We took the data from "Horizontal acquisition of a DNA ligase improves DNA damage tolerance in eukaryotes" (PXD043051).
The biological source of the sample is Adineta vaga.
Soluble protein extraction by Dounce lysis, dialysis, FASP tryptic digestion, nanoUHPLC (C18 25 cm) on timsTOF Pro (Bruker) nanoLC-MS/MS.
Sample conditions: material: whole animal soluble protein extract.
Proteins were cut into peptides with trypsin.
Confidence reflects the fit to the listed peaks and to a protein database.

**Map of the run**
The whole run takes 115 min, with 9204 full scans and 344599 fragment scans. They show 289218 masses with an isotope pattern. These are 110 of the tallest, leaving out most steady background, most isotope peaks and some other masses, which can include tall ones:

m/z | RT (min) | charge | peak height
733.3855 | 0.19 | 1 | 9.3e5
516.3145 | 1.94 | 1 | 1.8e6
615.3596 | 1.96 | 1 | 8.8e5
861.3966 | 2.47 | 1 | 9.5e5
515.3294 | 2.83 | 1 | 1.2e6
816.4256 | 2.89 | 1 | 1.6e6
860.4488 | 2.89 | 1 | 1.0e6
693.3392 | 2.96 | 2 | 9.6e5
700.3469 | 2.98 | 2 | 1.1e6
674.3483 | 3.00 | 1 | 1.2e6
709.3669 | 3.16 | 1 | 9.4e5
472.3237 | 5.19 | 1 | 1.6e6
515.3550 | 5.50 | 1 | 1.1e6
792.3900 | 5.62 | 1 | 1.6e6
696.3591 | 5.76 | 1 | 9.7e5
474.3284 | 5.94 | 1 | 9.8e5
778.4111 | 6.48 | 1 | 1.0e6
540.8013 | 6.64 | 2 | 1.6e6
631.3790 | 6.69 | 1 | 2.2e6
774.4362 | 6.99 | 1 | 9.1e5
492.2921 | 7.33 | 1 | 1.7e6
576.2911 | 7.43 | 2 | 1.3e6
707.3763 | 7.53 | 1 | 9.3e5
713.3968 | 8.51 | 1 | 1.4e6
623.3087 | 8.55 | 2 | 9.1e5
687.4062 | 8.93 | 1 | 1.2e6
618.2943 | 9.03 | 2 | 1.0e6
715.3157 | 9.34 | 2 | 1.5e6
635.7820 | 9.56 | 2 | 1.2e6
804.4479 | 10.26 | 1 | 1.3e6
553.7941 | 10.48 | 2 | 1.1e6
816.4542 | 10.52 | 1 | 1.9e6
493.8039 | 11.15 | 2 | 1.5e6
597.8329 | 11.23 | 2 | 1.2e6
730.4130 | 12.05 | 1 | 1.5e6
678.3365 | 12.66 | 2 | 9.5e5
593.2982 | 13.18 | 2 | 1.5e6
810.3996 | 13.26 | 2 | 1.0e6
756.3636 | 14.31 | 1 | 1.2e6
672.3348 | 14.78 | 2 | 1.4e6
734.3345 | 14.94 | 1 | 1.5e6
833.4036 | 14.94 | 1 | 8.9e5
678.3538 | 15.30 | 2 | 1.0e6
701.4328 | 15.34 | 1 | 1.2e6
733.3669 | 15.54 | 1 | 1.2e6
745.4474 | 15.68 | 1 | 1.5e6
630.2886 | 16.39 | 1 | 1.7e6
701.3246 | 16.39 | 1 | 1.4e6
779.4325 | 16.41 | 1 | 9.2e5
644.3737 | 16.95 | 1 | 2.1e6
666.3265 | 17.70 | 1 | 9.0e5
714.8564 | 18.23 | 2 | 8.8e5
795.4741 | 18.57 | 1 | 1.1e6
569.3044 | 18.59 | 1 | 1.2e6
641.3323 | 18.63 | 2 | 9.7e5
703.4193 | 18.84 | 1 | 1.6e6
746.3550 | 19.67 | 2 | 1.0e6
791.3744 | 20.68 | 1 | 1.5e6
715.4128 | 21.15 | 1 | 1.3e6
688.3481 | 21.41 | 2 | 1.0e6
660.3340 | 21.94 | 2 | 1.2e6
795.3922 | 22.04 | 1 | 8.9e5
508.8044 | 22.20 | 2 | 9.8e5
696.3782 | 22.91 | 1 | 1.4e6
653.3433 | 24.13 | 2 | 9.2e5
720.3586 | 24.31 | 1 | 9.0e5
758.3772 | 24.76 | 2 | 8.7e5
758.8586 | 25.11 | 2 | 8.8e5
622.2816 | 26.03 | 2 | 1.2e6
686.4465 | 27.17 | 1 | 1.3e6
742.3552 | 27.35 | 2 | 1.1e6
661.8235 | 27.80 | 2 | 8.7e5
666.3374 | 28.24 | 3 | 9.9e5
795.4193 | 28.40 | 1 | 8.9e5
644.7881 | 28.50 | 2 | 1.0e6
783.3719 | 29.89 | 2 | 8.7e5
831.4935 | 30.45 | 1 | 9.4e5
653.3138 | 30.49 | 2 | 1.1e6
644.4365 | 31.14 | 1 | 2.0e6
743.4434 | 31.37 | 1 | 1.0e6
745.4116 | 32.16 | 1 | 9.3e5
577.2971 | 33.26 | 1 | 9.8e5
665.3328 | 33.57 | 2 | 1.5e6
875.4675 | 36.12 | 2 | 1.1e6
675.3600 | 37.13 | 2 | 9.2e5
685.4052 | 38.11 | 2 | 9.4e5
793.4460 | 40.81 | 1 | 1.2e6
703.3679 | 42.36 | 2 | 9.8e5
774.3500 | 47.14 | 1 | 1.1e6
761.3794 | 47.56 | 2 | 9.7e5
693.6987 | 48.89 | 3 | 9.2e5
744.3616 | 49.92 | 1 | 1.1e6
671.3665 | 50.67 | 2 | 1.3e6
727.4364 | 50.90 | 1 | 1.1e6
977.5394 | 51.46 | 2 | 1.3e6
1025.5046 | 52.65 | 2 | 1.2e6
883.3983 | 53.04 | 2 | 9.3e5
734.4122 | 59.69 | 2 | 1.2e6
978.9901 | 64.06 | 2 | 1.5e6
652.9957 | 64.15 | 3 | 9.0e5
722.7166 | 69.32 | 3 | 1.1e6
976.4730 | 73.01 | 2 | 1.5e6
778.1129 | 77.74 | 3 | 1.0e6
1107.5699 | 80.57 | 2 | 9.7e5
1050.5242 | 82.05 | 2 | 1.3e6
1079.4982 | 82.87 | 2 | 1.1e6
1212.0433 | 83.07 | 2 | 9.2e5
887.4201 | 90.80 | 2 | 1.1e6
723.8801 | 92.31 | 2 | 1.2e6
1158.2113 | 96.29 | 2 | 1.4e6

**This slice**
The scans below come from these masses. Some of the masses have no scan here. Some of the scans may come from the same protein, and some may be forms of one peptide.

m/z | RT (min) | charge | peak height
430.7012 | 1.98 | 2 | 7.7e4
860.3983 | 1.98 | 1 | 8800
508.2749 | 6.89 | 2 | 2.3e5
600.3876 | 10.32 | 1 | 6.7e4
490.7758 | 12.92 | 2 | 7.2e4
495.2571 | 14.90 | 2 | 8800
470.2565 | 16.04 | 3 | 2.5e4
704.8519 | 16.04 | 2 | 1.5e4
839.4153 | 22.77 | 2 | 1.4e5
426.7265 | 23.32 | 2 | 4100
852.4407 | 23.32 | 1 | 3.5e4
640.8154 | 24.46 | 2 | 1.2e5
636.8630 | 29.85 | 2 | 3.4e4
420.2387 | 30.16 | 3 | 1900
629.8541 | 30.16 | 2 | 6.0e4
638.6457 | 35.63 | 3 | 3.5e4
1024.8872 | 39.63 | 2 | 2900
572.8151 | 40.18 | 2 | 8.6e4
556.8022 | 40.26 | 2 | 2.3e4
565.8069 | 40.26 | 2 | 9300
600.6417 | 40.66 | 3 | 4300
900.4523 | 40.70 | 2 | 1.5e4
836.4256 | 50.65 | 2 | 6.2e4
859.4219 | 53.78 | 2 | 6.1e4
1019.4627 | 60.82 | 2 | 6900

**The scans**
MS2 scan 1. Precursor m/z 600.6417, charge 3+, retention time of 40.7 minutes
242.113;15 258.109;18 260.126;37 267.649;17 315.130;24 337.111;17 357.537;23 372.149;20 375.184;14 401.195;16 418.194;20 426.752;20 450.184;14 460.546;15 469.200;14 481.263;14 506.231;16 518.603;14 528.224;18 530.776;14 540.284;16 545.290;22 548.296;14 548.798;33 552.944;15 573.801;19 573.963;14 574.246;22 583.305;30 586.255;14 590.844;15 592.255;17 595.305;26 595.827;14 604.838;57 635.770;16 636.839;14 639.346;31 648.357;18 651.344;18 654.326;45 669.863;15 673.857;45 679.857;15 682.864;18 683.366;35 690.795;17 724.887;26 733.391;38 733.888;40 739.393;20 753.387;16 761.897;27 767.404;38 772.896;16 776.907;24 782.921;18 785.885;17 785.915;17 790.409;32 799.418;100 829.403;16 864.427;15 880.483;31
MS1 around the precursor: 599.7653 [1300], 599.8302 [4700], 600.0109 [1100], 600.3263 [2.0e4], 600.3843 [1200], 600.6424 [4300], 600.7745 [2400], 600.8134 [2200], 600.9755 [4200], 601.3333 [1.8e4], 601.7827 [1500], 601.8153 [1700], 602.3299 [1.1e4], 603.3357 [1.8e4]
Top candidate: KTTADHIISQISSTGGPS
Confidence in the match: 0.99
From: Uncharacterized protein (XAT740_LOCUS32803, A0A815J1Q7, Adineta ricciae)
What each peak is:
242.113 → y3-H2O
260.126 → y3
418.194 → y5
548.296 → b10++
574.246 → y7-H2O
592.255 → y7
595.827 → b11-H2O++
604.838 → b11++
639.346 → b12-H2O++
648.357 → b12++
654.326 → b6
682.864 → b13-H2O++
683.366 → b13-NH3++
733.391 → b14-H2O++
733.888 → b14-NH3++
761.897 → b15-H2O++
767.404 → b7
785.885 → y16++
790.409 → b16-H2O++
799.418 → b16++
880.483 → b8

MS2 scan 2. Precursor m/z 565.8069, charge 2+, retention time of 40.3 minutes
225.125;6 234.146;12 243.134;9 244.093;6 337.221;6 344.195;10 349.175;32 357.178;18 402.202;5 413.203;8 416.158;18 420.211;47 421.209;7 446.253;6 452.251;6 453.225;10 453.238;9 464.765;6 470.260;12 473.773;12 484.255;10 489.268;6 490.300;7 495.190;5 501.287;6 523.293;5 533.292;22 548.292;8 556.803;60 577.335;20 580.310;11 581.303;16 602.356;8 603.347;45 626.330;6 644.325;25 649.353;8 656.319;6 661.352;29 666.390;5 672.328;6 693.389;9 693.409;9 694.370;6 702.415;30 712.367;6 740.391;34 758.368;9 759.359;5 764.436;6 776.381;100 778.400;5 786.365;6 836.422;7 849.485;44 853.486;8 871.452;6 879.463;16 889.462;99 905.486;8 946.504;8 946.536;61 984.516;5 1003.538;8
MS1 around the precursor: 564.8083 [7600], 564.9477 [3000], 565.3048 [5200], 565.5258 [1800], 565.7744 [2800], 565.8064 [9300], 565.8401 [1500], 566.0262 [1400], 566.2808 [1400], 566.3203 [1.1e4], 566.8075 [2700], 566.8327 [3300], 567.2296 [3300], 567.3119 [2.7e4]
Top candidate: QLIDQIADSK
Confidence in the match: 0.99
From: Uncharacterized protein (XAT740_LOCUS32803, A0A815J1Q7, Adineta ricciae)
What each peak is:
225.125 → b2-NH3
234.146 → y2
244.093 → DQ internal
337.221 → b3-H2O
349.175 → y3
357.178 → IDQ internal
402.202 → y4-H2O
420.211 → y4
452.251 → b4-H2O
453.238 → b4-NH3
470.260 → b4
533.292 → y5
556.803 → precursor-H2O++
580.310 → b5-H2O
581.303 → b5-NH3
644.325 → y6-NH3
661.352 → y6
693.389 → b6-H2O
694.370 → b6-NH3
758.368 → y7-H2O
759.359 → y7-NH3
764.436 → b7-H2O
776.381 → y7
871.452 → y8-H2O
879.463 → b8-H2O
889.462 → y8
984.516 → b9

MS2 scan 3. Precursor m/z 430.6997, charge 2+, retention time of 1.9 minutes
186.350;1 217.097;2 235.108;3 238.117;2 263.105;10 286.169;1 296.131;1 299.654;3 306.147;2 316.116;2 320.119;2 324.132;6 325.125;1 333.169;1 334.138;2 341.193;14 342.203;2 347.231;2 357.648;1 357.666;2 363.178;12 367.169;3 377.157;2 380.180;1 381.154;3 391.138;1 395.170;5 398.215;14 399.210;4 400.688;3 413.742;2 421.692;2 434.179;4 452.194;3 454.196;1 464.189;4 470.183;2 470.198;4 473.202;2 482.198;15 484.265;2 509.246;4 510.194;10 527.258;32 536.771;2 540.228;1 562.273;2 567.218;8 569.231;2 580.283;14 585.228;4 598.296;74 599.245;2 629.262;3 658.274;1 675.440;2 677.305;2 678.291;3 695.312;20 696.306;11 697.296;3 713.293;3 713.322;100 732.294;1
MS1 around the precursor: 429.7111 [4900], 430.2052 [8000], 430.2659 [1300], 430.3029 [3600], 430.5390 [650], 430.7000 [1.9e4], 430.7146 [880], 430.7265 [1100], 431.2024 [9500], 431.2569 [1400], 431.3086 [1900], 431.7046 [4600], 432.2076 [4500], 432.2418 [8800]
Top candidate: FDAEGHGK
Confidence in the match: 0.99
From: Uncharacterized protein (XAT740_LOCUS32803, A0A815J1Q7, Adineta ricciae)
What each peak is:
235.108 → a2
263.105 → b2
299.654 → y6++
306.147 → a3
316.116 → DAE internal
324.132 → EGH internal
334.138 → b3
341.193 → y3
357.648 → b7++
381.154 → EGHG internal
395.170 → AEGH internal
398.215 → y4
421.692 → precursor-H2O++
509.246 → y5-H2O
527.258 → y5
580.283 → y6-H2O
598.296 → y6
695.312 → y7-H2O
713.322 → y7

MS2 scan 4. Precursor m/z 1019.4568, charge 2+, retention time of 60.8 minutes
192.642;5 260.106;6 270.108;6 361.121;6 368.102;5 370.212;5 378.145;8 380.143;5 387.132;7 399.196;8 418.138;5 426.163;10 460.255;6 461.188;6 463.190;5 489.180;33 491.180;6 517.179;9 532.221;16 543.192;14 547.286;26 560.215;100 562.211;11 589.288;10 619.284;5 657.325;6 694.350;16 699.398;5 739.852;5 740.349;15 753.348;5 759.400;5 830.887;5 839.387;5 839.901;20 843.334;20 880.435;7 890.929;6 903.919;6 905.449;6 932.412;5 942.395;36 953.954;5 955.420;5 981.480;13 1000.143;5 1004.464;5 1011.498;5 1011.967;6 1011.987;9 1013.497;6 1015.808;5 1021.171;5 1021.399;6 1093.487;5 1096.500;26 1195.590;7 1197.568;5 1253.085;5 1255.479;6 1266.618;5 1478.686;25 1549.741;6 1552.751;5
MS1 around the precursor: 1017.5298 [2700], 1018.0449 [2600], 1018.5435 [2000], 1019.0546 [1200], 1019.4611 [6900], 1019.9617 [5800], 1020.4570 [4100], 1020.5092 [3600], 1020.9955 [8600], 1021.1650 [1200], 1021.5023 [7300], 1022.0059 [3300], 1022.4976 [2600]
Top candidate: AC(cam)EQAPN(deam)AVDTWFSGGQAK
Confidence in the match: 0.95
From: peptidyl-tRNA hydrolase (EDS130_LOCUS26378, A0A815CR95, Adineta ricciae)
What each peak is:
361.121 → b3
418.138 → C(cam)EQ internal
460.255 → y5
489.180 → b4
532.221 → a5
543.192 → b5-NH3
547.286 → y6
560.215 → b5
589.288 → y11-H2O++
694.350 → y7
739.852 → y14++
830.887 → y16-NH3++
839.387 → y16++
843.334 → b8
880.435 → y8
903.919 → y17++
942.395 → b9
981.480 → y9
1096.500 → y10
1195.590 → y11
1266.618 → y12
1478.686 → y14
1549.741 → y15

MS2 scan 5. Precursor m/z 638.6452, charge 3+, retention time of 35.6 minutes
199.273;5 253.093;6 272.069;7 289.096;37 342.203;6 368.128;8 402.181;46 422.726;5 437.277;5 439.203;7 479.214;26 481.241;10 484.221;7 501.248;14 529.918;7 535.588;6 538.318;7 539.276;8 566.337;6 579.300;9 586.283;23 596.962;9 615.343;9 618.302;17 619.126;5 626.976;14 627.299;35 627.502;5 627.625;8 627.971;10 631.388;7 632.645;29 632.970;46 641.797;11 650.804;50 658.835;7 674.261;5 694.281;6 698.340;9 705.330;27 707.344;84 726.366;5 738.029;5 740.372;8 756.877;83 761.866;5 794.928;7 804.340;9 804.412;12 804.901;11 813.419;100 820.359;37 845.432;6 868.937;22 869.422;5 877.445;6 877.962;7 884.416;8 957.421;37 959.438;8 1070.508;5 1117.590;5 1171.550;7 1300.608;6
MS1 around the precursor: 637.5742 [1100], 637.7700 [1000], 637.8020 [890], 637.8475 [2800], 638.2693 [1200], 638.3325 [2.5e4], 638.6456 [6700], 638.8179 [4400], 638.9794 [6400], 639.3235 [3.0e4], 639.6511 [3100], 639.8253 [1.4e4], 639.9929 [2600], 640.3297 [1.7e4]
Top candidate: C(cam)QLVLETLHDSHNGYK
Confidence in the match: 0.75
Alternative assignments: none of these (0.25)
What each peak is:
253.093 → HD internal
272.069 → b2-NH3
289.096 → b2
342.203 → VLE internal
402.181 → b3
479.214 → y8++
481.241 → y4
484.221 → b4-NH3
501.248 → b4
539.276 → b9-NH3++
586.283 → y10++
618.302 → y5
632.645 → precursor-H2O+++
632.970 → precursor-NH3+++
641.797 → y11-H2O++
650.804 → y11++
698.340 → y12-H2O++
705.330 → y6
707.344 → y12++
756.877 → y13++
804.412 → y14-H2O++
804.901 → y14-NH3++
813.419 → y14++
820.359 → y7
868.937 → y15-NH3++
877.445 → y15++
884.416 → b15++
957.421 → y8
1070.508 → y9
1171.550 → y10
1300.608 → y11

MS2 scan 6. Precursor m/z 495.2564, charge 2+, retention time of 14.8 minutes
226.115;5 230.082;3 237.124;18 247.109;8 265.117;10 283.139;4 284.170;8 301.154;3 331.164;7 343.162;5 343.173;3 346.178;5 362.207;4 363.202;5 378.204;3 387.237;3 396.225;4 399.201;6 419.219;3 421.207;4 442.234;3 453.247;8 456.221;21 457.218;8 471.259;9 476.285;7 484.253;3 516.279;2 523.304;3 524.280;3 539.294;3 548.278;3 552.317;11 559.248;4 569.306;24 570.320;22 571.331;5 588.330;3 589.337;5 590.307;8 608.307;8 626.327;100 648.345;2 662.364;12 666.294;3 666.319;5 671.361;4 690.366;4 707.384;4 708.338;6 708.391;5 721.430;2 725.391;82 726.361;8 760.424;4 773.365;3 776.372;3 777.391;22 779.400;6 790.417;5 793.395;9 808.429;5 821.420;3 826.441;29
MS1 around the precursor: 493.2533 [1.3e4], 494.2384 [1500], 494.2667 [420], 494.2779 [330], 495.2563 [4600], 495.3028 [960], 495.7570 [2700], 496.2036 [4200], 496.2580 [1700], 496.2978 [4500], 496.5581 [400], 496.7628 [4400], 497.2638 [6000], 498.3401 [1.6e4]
Top candidate: YTVGLGDKH
Confidence in the match: 0.99
From: Small ribosomal subunit protein uS5 (KXQ929_LOCUS33031, A0A819TJ89, Adineta steineri)
What each peak is:
237.124 → a2
247.109 → b2-H2O
265.117 → b2
284.170 → y2
343.162 → GLGD internal
346.178 → b3-H2O
363.202 → y7++
399.201 → y3
421.207 → b4
456.221 → y4
516.279 → b5-H2O
569.306 → y5
608.307 → y6-H2O
626.327 → y6
707.384 → y7-H2O
725.391 → y7
808.429 → y8-H2O
826.441 → y8

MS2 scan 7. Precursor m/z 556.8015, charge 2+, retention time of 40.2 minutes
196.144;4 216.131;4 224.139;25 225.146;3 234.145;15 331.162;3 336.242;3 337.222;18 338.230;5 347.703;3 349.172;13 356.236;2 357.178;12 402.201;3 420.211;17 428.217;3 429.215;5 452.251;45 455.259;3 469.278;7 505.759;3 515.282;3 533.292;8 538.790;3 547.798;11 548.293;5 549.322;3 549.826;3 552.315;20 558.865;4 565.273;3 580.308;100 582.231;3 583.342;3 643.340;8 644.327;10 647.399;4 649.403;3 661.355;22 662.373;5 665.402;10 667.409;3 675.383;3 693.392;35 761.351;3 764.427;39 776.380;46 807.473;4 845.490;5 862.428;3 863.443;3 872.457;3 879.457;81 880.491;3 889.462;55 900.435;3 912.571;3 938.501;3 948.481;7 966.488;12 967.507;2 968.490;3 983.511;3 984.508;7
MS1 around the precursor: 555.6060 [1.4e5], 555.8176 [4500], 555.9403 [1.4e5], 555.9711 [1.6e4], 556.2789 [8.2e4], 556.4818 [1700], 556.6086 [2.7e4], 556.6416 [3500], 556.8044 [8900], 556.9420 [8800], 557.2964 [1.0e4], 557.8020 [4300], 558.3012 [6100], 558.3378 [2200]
Top candidate: no peptide assigned

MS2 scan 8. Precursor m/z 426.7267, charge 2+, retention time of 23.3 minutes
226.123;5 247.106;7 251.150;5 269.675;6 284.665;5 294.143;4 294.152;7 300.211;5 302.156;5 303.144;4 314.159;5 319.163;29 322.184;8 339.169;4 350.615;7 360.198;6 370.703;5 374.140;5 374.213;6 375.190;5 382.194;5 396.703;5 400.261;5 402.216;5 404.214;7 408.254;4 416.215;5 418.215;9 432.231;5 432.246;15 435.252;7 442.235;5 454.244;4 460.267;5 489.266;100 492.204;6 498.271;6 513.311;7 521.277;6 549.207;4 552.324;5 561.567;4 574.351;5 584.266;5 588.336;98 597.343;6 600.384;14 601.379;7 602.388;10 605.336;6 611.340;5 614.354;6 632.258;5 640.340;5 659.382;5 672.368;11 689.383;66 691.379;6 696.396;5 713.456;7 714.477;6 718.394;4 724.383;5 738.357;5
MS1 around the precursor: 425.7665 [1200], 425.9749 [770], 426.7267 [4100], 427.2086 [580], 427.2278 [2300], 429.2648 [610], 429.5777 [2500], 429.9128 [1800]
Against scan 6, this peptide measures about 137.06 Da lighter. Shifted by that mass: scan 6's y4 to 319.163 (y3 here), y5 to 432.246 (y4 here), y6 to 489.266 (y5 here), y7 to 588.336 (y6 here), y8 to 689.383 (y7 here).
Top candidate: YTVGLGDK
Confidence in the match: 0.95
From: Small ribosomal subunit protein uS5 (KXQ929_LOCUS33031, A0A819TJ89, Adineta steineri)
What each peak is:
247.106 → b2-H2O
319.163 → y3
418.215 → precursor-NH3++
432.246 → y4
489.266 → y5
588.336 → y6
689.383 → y7

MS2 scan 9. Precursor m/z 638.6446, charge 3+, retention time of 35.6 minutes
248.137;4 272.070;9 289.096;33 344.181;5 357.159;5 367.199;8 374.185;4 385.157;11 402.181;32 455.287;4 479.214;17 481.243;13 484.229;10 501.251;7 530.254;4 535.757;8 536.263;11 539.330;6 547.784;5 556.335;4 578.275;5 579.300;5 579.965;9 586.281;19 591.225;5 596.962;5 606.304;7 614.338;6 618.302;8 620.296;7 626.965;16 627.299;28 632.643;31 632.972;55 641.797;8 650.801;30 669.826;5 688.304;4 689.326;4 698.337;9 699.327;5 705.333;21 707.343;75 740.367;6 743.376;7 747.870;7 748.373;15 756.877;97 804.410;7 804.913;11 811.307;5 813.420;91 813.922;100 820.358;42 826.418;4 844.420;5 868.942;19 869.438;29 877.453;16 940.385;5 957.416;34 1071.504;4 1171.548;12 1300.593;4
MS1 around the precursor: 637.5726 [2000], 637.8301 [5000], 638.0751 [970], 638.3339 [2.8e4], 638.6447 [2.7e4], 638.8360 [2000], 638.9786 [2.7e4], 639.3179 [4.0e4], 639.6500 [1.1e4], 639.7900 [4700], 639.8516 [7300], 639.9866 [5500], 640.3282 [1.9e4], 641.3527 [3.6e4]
Top candidate: C(cam)QLVLETLHDSHNGYK
Confidence in the match: 0.75
Alternative assignments: none of these (0.25)
What each peak is:
272.070 → b2-NH3
289.096 → b2
344.181 → LET internal
367.199 → y3
374.185 → a3
385.157 → b3-NH3
402.181 → b3
455.287 → LVLE internal
479.214 → y8++
481.243 → y4
484.229 → b4-NH3
501.251 → b4
535.757 → y9++
547.784 → b9++
586.281 → y10++
614.338 → b5
618.302 → y5
632.643 → precursor-H2O+++
632.972 → precursor-NH3+++
641.797 → y11-H2O++
650.801 → y11++
688.304 → y6-NH3
698.337 → y12-H2O++
705.333 → y6
707.343 → y12++
743.376 → b6
747.870 → y13-H2O++
748.373 → y13-NH3++
756.877 → y13++
804.410 → y14-H2O++
804.913 → y14-NH3++
813.420 → y14++
813.922 → y14++ 13C
820.358 → y7
826.418 → b7-H2O
844.420 → b7
868.942 → y15-NH3++
869.438 → y15-NH3++ 13C
877.453 → y15++
940.385 → y8-NH3
957.416 → y8
1171.548 → y10
1300.593 → y11

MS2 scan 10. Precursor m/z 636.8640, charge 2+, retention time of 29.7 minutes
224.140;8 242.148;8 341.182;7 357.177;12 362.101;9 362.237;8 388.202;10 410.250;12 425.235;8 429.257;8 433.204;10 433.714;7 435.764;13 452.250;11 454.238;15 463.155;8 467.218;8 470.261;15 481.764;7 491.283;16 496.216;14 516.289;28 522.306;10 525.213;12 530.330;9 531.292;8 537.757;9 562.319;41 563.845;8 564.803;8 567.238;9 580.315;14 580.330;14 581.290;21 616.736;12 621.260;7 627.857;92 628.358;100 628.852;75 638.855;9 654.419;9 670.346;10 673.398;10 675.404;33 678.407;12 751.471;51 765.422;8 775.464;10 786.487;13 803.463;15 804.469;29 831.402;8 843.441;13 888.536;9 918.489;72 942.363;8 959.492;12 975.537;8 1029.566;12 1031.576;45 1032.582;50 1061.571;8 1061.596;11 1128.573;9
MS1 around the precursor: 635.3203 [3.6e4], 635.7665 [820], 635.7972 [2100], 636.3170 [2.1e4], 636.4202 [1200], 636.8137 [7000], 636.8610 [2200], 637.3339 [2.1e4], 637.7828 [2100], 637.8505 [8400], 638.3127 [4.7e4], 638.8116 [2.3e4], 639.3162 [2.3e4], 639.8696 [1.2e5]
Top candidate: none found

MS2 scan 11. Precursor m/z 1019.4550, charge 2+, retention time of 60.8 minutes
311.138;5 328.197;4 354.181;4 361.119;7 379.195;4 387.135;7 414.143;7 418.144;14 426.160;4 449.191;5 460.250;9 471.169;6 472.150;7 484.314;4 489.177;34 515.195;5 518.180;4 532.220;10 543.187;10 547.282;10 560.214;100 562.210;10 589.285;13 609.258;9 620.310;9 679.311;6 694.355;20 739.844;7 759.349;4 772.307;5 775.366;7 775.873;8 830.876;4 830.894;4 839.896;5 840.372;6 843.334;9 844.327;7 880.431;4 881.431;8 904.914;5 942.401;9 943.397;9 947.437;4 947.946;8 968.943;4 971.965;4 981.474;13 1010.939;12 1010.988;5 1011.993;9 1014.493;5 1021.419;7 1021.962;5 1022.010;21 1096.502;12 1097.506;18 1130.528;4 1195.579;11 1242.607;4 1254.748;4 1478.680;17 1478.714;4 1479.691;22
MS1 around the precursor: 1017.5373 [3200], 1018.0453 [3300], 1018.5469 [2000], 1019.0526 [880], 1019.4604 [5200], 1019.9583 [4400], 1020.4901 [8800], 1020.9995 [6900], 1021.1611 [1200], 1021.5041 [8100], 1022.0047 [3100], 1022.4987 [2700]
Same precursor as scan 4 and at about the same time. Shared peaks include scan 4's y6, y7, y8, y9, y10, y11, y14 and y14++.
Top candidate: AC(cam)EQAPN(deam)AVDTWFSGGQAK
Confidence in the match: 0.98
From: peptidyl-tRNA hydrolase (EDS130_LOCUS26378, A0A815CR95, Adineta ricciae)
What each peak is:
328.197 → y3-H2O
361.119 → b3
460.250 → y5
471.169 → b4-H2O
472.150 → b4-NH3
489.177 → b4
532.220 → a5
543.187 → b5-NH3
547.282 → y6
560.214 → b5
589.285 → y11-H2O++
694.355 → y7
739.844 → y14++
772.307 → b7
775.366 → y15++
775.873 → y15++ 13C
830.876 → y16-NH3++
843.334 → b8
880.431 → y8
942.401 → b9
943.397 → b9 13C
981.474 → y9
1010.939 → precursor-NH3++
1096.502 → y10
1195.579 → y11
1478.680 → y14
1479.691 → y14 13C

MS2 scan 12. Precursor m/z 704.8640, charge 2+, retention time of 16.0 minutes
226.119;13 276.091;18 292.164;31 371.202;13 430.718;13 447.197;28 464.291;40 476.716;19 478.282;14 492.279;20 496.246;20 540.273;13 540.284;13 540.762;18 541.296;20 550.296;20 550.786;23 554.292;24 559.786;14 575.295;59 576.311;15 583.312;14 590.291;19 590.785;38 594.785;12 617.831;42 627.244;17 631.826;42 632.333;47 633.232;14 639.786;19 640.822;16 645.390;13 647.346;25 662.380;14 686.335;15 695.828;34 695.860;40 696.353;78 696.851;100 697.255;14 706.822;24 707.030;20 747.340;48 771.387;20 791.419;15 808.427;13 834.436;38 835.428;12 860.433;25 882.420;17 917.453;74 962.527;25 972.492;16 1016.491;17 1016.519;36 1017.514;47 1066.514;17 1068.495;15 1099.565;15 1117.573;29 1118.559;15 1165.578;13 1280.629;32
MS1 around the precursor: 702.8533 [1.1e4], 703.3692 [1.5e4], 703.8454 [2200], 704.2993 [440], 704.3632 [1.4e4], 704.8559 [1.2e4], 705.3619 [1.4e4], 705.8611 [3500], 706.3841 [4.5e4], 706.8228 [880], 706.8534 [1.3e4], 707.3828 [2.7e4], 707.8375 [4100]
Top candidate: KYTVGLGDKHYQ
Confidence in the match: 0.99
From: Small ribosomal subunit protein uS5 (KXQ929_LOCUS33031, A0A819TJ89, Adineta steineri)
What each peak is:
292.164 → b2
430.718 → y7++
447.197 → y3
492.279 → b4
541.296 → b10-H2O++
550.296 → b10++
575.295 → y4
631.826 → b11++
632.333 → b11++ 13C
640.822 → y11++
662.380 → b6
695.860 → precursor-H2O++
696.353 → precursor-NH3++
696.851 → precursor-NH3++ 13C
747.340 → y6
834.436 → b8
860.433 → y7
917.453 → y8
962.527 → b9
1016.519 → y9
1099.565 → y10-H2O
1117.573 → y10
1280.629 → y11

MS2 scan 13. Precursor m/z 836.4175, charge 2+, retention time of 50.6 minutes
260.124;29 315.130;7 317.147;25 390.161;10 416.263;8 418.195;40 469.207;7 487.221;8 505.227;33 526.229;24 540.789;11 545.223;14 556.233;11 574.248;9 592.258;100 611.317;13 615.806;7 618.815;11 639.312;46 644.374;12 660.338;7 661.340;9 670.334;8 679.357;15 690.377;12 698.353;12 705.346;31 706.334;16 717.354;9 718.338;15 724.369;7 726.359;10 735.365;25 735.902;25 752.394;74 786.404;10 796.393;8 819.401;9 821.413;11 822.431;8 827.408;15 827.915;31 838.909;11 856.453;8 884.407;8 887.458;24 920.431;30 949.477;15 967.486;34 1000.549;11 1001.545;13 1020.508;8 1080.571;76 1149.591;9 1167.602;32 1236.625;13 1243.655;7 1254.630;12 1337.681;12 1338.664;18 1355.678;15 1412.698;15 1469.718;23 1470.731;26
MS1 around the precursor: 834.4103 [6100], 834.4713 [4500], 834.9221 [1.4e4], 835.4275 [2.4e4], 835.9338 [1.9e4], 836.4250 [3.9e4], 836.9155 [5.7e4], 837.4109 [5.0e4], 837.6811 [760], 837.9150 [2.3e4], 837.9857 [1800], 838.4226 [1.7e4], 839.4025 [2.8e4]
Compared with scan 1, the neutral mass is about 128.08 Da lighter. Shared peaks include that scan's y3, y5 and y7. Shifted by that mass, divided by the ion's charge: scan 1's b7 to 639.312 (b6 here), b8 to 752.394 (b7 here), b11++ to 540.789 (b10++ here), b16++ to 735.365 (b15++ here).
Top candidate: TTADHIISQISSTGGPS
Confidence in the match: 0.99
From: Uncharacterized protein (XAT740_LOCUS32803, A0A815J1Q7, Adineta ricciae)
What each peak is:
260.124 → y3
317.147 → y4
418.195 → y5
487.221 → y6-H2O
505.227 → y6
526.229 → b5
540.789 → b10++
574.248 → y7-H2O
592.258 → y7
611.317 → a6
618.815 → b12-H2O++
639.312 → b6
698.353 → b14-NH3++
705.346 → y8
726.359 → b15-H2O++
735.365 → b15++
752.394 → b7
821.413 → b8-H2O
827.408 → precursor-H2O++
920.431 → y10
949.477 → b9-H2O
967.486 → b9
1080.571 → b10
1149.591 → b11-H2O
1167.602 → b11
1236.625 → b12-H2O
1254.630 → b12
1337.681 → b13-H2O
1338.664 → b13-NH3
1355.678 → b13
1412.698 → b14
1469.718 → b15
1470.731 → b15 13C

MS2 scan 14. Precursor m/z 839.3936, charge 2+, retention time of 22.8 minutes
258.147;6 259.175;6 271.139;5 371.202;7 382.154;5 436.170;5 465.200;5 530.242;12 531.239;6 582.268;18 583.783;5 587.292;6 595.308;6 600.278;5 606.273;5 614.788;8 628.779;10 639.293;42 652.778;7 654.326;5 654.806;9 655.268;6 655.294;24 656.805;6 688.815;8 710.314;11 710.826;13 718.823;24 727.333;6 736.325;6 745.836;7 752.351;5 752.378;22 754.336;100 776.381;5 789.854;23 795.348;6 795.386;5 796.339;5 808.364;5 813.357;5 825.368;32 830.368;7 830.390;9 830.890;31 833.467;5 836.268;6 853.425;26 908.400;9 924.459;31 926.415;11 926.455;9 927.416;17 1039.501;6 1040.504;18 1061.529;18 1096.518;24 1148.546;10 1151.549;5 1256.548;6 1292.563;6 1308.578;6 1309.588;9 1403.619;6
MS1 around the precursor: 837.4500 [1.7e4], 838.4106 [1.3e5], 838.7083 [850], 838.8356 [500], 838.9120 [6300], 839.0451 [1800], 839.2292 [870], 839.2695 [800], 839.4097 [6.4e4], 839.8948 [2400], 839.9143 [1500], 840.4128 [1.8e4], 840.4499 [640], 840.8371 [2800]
Top candidate: VAAQC(cam)SHATLGC(cam)FQK
Confidence in the match: 0.99
From: peptidyl-tRNA hydrolase (EDS130_LOCUS26378, A0A815CR95, Adineta ricciae)
What each peak is:
258.147 → y2-NH3
271.139 → AAQ internal
530.242 → b5
582.268 → y4
628.779 → b12++
639.293 → y5
710.314 → y12-NH3++
718.823 → y12++
736.325 → b7-H2O
745.836 → y13-NH3++
752.378 → y6
754.336 → b7
789.854 → y14++
825.368 → b8
830.390 → precursor-H2O++
830.890 → precursor-NH3++
853.425 → y7
908.400 → b9-H2O
924.459 → y8
926.415 → b9
1039.501 → b10
1061.529 → y9
1096.518 → b11
1148.546 → y10
1256.548 → b12
1308.578 → y11
1309.588 → y11 13C
1403.619 → b13

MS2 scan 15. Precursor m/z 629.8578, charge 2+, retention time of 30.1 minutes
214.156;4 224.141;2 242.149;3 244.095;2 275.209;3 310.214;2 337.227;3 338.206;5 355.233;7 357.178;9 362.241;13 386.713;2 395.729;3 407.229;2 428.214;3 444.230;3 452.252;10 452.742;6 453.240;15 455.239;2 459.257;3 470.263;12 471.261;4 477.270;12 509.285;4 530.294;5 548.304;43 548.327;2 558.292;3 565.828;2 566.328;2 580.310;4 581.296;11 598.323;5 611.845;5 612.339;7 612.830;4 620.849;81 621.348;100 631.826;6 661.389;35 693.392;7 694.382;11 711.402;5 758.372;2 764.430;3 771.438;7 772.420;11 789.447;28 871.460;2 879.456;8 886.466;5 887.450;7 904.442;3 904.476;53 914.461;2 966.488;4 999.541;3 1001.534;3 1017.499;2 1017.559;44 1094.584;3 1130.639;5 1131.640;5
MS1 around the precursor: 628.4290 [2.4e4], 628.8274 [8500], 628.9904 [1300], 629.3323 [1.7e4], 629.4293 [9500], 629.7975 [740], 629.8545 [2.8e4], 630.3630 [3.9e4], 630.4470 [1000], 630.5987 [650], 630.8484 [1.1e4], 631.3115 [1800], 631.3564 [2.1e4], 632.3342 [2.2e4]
Relative to scan 2, the neutral mass is about 128.10 Da heavier. The peaks in common include that scan's b4. Moved by the same mass: scan 2's y2 to 362.241 (y3 here), y3 to 477.270 (y4 here), y4 to 548.304 (y5 here), y5 to 661.389 (y6 here), y6 to 789.447 (y7 here).
Top candidate: QLIDQIADSKK
Confidence in the match: 0.99
From: Uncharacterized protein (XAT740_LOCUS32803, A0A815J1Q7, Adineta ricciae)
What each peak is:
214.156 → a2
224.141 → b2-H2O
242.149 → b2
244.095 → DQ internal
275.209 → y2
337.227 → b3-H2O
338.206 → b3-NH3
355.233 → b3
357.178 → IDQ internal
362.241 → y3
386.713 → y7-NH3++
428.214 → DQIA internal
444.230 → y8-NH3++
452.252 → b4-H2O
452.742 → y8++
453.240 → b4-NH3
459.257 → y4-H2O
470.263 → b4
477.270 → y4
509.285 → y9++
530.294 → y5-H2O
548.304 → y5
565.828 → y10++
566.328 → y10++ 13C
580.310 → b5-H2O
581.296 → b5-NH3
598.323 → b5
620.849 → precursor-H2O++
621.348 → precursor-NH3++
661.389 → y6
693.392 → b6-H2O
694.382 → b6-NH3
711.402 → b6
764.430 → b7-H2O
771.438 → y7-H2O
772.420 → y7-NH3
789.447 → y7
879.456 → b8-H2O
886.466 → y8-H2O
887.450 → y8-NH3
904.476 → y8
966.488 → b9-H2O
999.541 → y9-H2O
1017.559 → y9
1094.584 → b10-H2O
1130.639 → y10
1131.640 → y10 13C

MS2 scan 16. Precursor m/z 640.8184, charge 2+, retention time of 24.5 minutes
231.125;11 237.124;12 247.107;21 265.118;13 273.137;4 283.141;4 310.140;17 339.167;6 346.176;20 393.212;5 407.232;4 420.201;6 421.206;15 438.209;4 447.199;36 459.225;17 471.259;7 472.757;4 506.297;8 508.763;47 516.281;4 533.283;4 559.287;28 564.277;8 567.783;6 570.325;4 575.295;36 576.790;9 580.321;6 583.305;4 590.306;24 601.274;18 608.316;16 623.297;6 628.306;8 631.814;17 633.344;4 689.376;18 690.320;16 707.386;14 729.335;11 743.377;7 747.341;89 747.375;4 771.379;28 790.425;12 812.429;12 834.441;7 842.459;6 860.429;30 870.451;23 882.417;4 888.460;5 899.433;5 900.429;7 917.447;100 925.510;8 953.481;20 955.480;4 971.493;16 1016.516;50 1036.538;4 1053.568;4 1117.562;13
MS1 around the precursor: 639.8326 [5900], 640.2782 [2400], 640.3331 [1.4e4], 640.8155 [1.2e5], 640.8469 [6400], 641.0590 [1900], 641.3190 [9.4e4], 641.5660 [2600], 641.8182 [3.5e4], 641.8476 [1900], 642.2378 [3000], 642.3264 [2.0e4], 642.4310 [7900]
Relative to scan 12, the neutral mass is about 128.09 Da lighter. Shared peaks include scan 12's y3, y4, y6, y7, y8, y9 and y10. Moved by the same mass, divided by the ion's charge: scan 12's b9 to 834.441 (b8 here), b11++ to 567.783 (b10++ here).
Top candidate: YTVGLGDKHYQ
Confidence in the match: 0.99
From: Small ribosomal subunit protein uS5 (KXQ929_LOCUS33031, A0A819TJ89, Adineta steineri)
What each peak is:
237.124 → a2
247.107 → b2-H2O
265.118 → b2
310.140 → y2
346.176 → b3-H2O
393.212 → a4
421.206 → b4
438.209 → GDKH internal
447.199 → y3
459.225 → y8++
508.763 → y9++
516.281 → b5-H2O
559.287 → y10++
567.783 → b10++
575.295 → y4
631.814 → precursor-H2O++
690.320 → y5
729.335 → y6-H2O
747.341 → y6
834.441 → b8
860.429 → y7
899.433 → y8-H2O
900.429 → y8-NH3
917.447 → y8
953.481 → b9-H2O
971.493 → b9
1016.516 → y9
1117.562 → y10

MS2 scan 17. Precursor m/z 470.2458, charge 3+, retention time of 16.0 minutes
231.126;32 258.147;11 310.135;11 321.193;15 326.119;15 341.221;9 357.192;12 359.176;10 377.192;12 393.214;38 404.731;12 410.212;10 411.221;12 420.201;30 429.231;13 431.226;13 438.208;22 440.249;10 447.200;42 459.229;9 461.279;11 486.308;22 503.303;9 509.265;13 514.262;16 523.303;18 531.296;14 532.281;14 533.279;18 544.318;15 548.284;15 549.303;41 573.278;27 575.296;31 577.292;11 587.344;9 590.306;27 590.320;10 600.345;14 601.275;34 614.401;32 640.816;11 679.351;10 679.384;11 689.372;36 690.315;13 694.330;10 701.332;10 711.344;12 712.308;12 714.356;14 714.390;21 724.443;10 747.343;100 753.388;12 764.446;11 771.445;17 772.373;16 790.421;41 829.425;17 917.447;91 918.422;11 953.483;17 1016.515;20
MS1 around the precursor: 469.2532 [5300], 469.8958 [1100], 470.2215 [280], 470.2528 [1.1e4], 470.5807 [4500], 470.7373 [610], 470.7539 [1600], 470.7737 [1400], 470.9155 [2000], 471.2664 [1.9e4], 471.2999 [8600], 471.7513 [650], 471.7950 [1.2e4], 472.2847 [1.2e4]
The same neutral mass as scan 12, at another charge and at about the same time. Shared peaks include scan 12's y3, y4, y6, y8, y9 and y11++.
Top candidate: KYTVGLGDKHYQ
Confidence in the match: 0.99
From: Small ribosomal subunit protein uS5 (KXQ929_LOCUS33031, A0A819TJ89, Adineta steineri)
What each peak is:
258.147 → TVG internal
310.135 → y2
393.214 → b3
438.208 → GDKH internal
447.200 → y3
459.229 → y8++
531.296 → b5-H2O
532.281 → b5-NH3
549.303 → b5
575.296 → y4
640.816 → y11++
690.315 → y5
747.343 → y6
917.447 → y8
1016.515 → y9

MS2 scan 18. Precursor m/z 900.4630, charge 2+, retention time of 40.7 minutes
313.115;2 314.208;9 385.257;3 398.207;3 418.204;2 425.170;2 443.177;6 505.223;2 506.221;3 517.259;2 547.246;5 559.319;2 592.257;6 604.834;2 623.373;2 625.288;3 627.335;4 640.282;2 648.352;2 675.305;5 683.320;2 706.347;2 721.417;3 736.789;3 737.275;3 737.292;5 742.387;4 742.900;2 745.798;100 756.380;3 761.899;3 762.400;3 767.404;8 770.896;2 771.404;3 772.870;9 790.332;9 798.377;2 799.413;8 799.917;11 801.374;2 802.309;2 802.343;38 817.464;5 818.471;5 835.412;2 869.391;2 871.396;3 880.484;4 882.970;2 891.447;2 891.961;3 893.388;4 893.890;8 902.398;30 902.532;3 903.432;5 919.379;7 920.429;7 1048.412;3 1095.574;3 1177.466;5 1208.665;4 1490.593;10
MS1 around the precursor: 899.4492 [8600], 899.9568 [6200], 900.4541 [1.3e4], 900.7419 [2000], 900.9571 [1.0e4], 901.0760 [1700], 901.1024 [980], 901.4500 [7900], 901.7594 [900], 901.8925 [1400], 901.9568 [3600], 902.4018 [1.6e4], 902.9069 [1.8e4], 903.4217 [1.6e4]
The same neutral mass as scan 1, in a different charge state and at about the same time. The peaks in common include scan 1's b7, b8, b11++, b12++, b16++ and y7.
Top candidate: KTTADHIISQISSTGGPS
Confidence in the match: 0.99
From: Uncharacterized protein (XAT740_LOCUS32803, A0A815J1Q7, Adineta ricciae)
What each peak is:
505.223 → y6
517.259 → b5
592.257 → y7
604.834 → b11++
648.352 → b12++
742.387 → b14++
761.899 → b15-H2O++
762.400 → b15-H2O++ 13C
767.404 → b7
770.896 → b15++
771.404 → b15++ 13C
799.413 → b16++
799.917 → b16++ 13C
880.484 → b8
891.447 → precursor-H2O++
920.429 → y10
1095.574 → b10
1208.665 → b11

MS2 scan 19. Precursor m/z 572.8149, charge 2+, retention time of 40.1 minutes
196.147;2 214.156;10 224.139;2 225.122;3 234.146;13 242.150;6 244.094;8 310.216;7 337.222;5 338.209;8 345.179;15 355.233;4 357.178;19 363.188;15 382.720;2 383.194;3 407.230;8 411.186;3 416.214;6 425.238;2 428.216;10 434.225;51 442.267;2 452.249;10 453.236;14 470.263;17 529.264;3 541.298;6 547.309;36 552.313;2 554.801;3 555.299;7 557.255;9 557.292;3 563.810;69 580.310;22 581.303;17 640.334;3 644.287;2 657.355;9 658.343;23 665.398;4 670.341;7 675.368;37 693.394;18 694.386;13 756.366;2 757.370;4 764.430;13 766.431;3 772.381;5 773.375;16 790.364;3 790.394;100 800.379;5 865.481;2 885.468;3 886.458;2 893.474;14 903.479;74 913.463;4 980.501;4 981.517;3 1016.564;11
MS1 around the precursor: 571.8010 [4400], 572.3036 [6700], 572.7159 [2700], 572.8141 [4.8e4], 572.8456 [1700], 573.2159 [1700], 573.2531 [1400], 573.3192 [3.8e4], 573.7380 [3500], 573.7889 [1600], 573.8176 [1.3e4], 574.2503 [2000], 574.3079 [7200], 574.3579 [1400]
Top candidate: no peptide assigned

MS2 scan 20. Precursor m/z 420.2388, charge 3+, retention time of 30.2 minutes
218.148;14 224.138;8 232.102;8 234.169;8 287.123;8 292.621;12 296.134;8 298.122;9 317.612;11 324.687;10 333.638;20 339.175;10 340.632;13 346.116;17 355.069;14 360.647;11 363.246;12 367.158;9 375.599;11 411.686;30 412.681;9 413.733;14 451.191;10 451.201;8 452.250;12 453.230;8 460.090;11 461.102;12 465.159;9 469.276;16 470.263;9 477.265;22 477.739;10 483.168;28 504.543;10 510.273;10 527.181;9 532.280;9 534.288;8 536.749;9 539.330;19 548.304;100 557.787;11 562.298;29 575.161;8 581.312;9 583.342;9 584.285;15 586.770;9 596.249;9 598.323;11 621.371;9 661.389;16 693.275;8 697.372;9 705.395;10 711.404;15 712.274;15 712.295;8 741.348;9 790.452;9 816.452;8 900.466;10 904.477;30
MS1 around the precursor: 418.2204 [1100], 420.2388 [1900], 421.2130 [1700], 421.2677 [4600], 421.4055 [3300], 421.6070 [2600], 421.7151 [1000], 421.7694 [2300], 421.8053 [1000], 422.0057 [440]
Same neutral mass as scan 15, at another charge and at about the same time. Recurring here: scan 15's b4, b5, b6, y4, y5, y6 and y8.
Top candidate: QLIDQIADSKK
Confidence in the match: 0.99
From: Uncharacterized protein (XAT740_LOCUS32803, A0A815J1Q7, Adineta ricciae)
What each peak is:
224.138 → b2-H2O
452.250 → b4-H2O
453.230 → b4-NH3
470.263 → b4
477.265 → y4
548.304 → y5
598.323 → b5
661.389 → y6
711.404 → b6
904.477 → y8

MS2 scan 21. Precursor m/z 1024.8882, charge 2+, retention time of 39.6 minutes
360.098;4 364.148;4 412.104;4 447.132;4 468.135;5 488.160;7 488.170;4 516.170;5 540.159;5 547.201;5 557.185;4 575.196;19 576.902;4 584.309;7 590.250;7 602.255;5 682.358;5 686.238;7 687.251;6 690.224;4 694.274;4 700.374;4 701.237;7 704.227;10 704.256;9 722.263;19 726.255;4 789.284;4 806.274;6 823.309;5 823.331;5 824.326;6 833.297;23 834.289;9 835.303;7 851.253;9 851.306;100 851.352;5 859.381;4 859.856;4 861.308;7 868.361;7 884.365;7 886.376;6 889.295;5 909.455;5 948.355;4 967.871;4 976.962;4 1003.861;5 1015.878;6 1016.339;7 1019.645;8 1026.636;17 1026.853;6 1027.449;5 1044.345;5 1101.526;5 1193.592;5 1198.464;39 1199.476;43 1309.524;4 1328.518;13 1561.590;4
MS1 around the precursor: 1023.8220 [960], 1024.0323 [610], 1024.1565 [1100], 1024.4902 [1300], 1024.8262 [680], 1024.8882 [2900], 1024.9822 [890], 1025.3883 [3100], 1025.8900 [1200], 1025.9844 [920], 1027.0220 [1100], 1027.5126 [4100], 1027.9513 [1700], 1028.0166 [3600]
Top candidate: DDEQSFEPGC(cam)SDADGEYK
Confidence in the match: 0.90
From: peptidyl-tRNA hydrolase (EDS130_LOCUS26378, A0A815CR95, Adineta ricciae)
What each peak is:
360.098 → b3
364.148 → SFE internal
488.160 → b4
547.201 → a5
557.185 → b5-H2O
575.196 → b5
704.256 → b6-H2O
722.263 → b6
823.309 → a7
833.297 → b7-H2O
834.289 → b7-NH3
851.306 → b7
884.365 → y8
948.355 → b8
1015.878 → precursor-H2O++
1198.464 → y11
1199.476 → y11 13C
1309.524 → y12-H2O
1561.590 → y14

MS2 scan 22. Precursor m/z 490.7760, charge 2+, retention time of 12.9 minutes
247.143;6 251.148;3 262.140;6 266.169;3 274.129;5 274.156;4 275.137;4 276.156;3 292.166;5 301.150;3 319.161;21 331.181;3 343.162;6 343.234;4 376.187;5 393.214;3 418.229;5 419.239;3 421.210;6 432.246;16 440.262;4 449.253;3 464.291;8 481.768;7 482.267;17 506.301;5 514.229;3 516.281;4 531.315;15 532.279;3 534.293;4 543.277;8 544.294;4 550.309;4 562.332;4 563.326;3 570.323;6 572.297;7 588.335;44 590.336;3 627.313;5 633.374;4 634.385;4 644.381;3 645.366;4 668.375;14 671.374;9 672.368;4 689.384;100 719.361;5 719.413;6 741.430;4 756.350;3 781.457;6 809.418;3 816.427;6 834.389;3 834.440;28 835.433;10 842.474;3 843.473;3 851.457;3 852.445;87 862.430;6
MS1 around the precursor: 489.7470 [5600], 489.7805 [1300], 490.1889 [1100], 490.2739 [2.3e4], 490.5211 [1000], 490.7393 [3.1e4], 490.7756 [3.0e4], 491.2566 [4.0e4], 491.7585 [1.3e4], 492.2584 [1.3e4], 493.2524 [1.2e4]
Compared with scan 8, the neutral mass is about 128.10 Da heavier. The peaks in common include that scan's y3, y4, y6 and y7.
Top candidate: KYTVGLGDK
Confidence in the match: 0.90
Alternative assignments: KYTGVLGDK (0.10)
These differ by one swap of neighbours.
From: Small ribosomal subunit protein uS5 (KXQ929_LOCUS33031, A0A819TJ89, Adineta steineri)
What each peak is under the best match:
262.140 → y2
274.156 → b2-H2O
275.137 → b2-NH3
292.166 → b2
301.150 → y3-H2O
319.161 → y3
343.162 → GLGD internal
376.187 → b3-NH3
393.214 → b3
421.210 → YTVG internal
432.246 → y4
481.768 → precursor-H2O++
482.267 → precursor-NH3++
532.279 → b5-NH3
570.323 → y6-H2O
588.335 → y6
644.381 → b6-H2O
645.366 → b6-NH3
671.374 → y7-H2O
689.384 → y7
719.413 → b7
816.427 → b8-H2O
834.440 → b8
852.445 → y8

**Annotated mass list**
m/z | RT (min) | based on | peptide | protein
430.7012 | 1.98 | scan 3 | FDAEGHGK | Uncharacterized protein (A0A815J1Q7)
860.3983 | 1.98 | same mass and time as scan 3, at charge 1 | FDAEGHGK | Uncharacterized protein (A0A815J1Q7)
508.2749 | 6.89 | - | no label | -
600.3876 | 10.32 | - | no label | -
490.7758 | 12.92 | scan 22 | KYTVGLGDK | Small ribosomal subunit protein uS5 (A0A819TJ89)
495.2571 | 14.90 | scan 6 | YTVGLGDKH | Small ribosomal subunit protein uS5 (A0A819TJ89)
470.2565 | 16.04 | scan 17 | KYTVGLGDKHYQ | Small ribosomal subunit protein uS5 (A0A819TJ89)
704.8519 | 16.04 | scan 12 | KYTVGLGDKHYQ | Small ribosomal subunit protein uS5 (A0A819TJ89)
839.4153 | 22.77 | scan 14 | VAAQC(cam)SHATLGC(cam)FQK | peptidyl-tRNA hydrolase (A0A815CR95)
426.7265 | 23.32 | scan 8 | YTVGLGDK | Small ribosomal subunit protein uS5 (A0A819TJ89)
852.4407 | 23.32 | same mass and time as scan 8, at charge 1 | YTVGLGDK | Small ribosomal subunit protein uS5 (A0A819TJ89)
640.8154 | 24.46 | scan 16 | YTVGLGDKHYQ | Small ribosomal subunit protein uS5 (A0A819TJ89)
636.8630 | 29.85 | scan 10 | no label | -
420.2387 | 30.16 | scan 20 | QLIDQIADSKK | Uncharacterized protein (A0A815J1Q7)
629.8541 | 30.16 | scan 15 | QLIDQIADSKK | Uncharacterized protein (A0A815J1Q7)
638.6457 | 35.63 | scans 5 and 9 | C(cam)QLVLETLHDSHNGYK (uncertain) | -
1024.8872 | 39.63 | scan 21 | DDEQSFEPGC(cam)SDADGEYK | peptidyl-tRNA hydrolase (A0A815CR95)
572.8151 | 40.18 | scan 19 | no label | -
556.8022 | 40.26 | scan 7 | no label | -
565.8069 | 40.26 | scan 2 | QLIDQIADSK | Uncharacterized protein (A0A815J1Q7)
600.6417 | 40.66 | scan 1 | KTTADHIISQISSTGGPS | Uncharacterized protein (A0A815J1Q7)
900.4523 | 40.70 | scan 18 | KTTADHIISQISSTGGPS | Uncharacterized protein (A0A815J1Q7)
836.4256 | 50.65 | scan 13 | TTADHIISQISSTGGPS | Uncharacterized protein (A0A815J1Q7)
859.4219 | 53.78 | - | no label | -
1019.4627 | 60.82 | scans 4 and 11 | AC(cam)EQAPN(deam)AVDTWFSGGQAK | peptidyl-tRNA hydrolase (A0A815CR95)

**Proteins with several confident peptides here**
- Scans 1, 2, 3, 13, 15, 18 and 20: 5 peptides of Uncharacterized protein (XAT740_LOCUS32803, A0A815J1Q7, Adineta ricciae). These scans cover residues 88-115 and 145-152 of its 180 residues.
- Scans 4, 11, 14 and 21: 3 peptides of peptidyl-tRNA hydrolase (EDS130_LOCUS26378, A0A815CR95, Adineta ricciae). These scans cover residues 64-81 and 97-130 of its 194 residues.
- Scans 6, 8, 12, 16, 17 and 22: 5 peptides of Small ribosomal subunit protein uS5 (KXQ929_LOCUS33031, A0A819TJ89, Adineta steineri). These scans cover residues 283-294 of its 294 residues.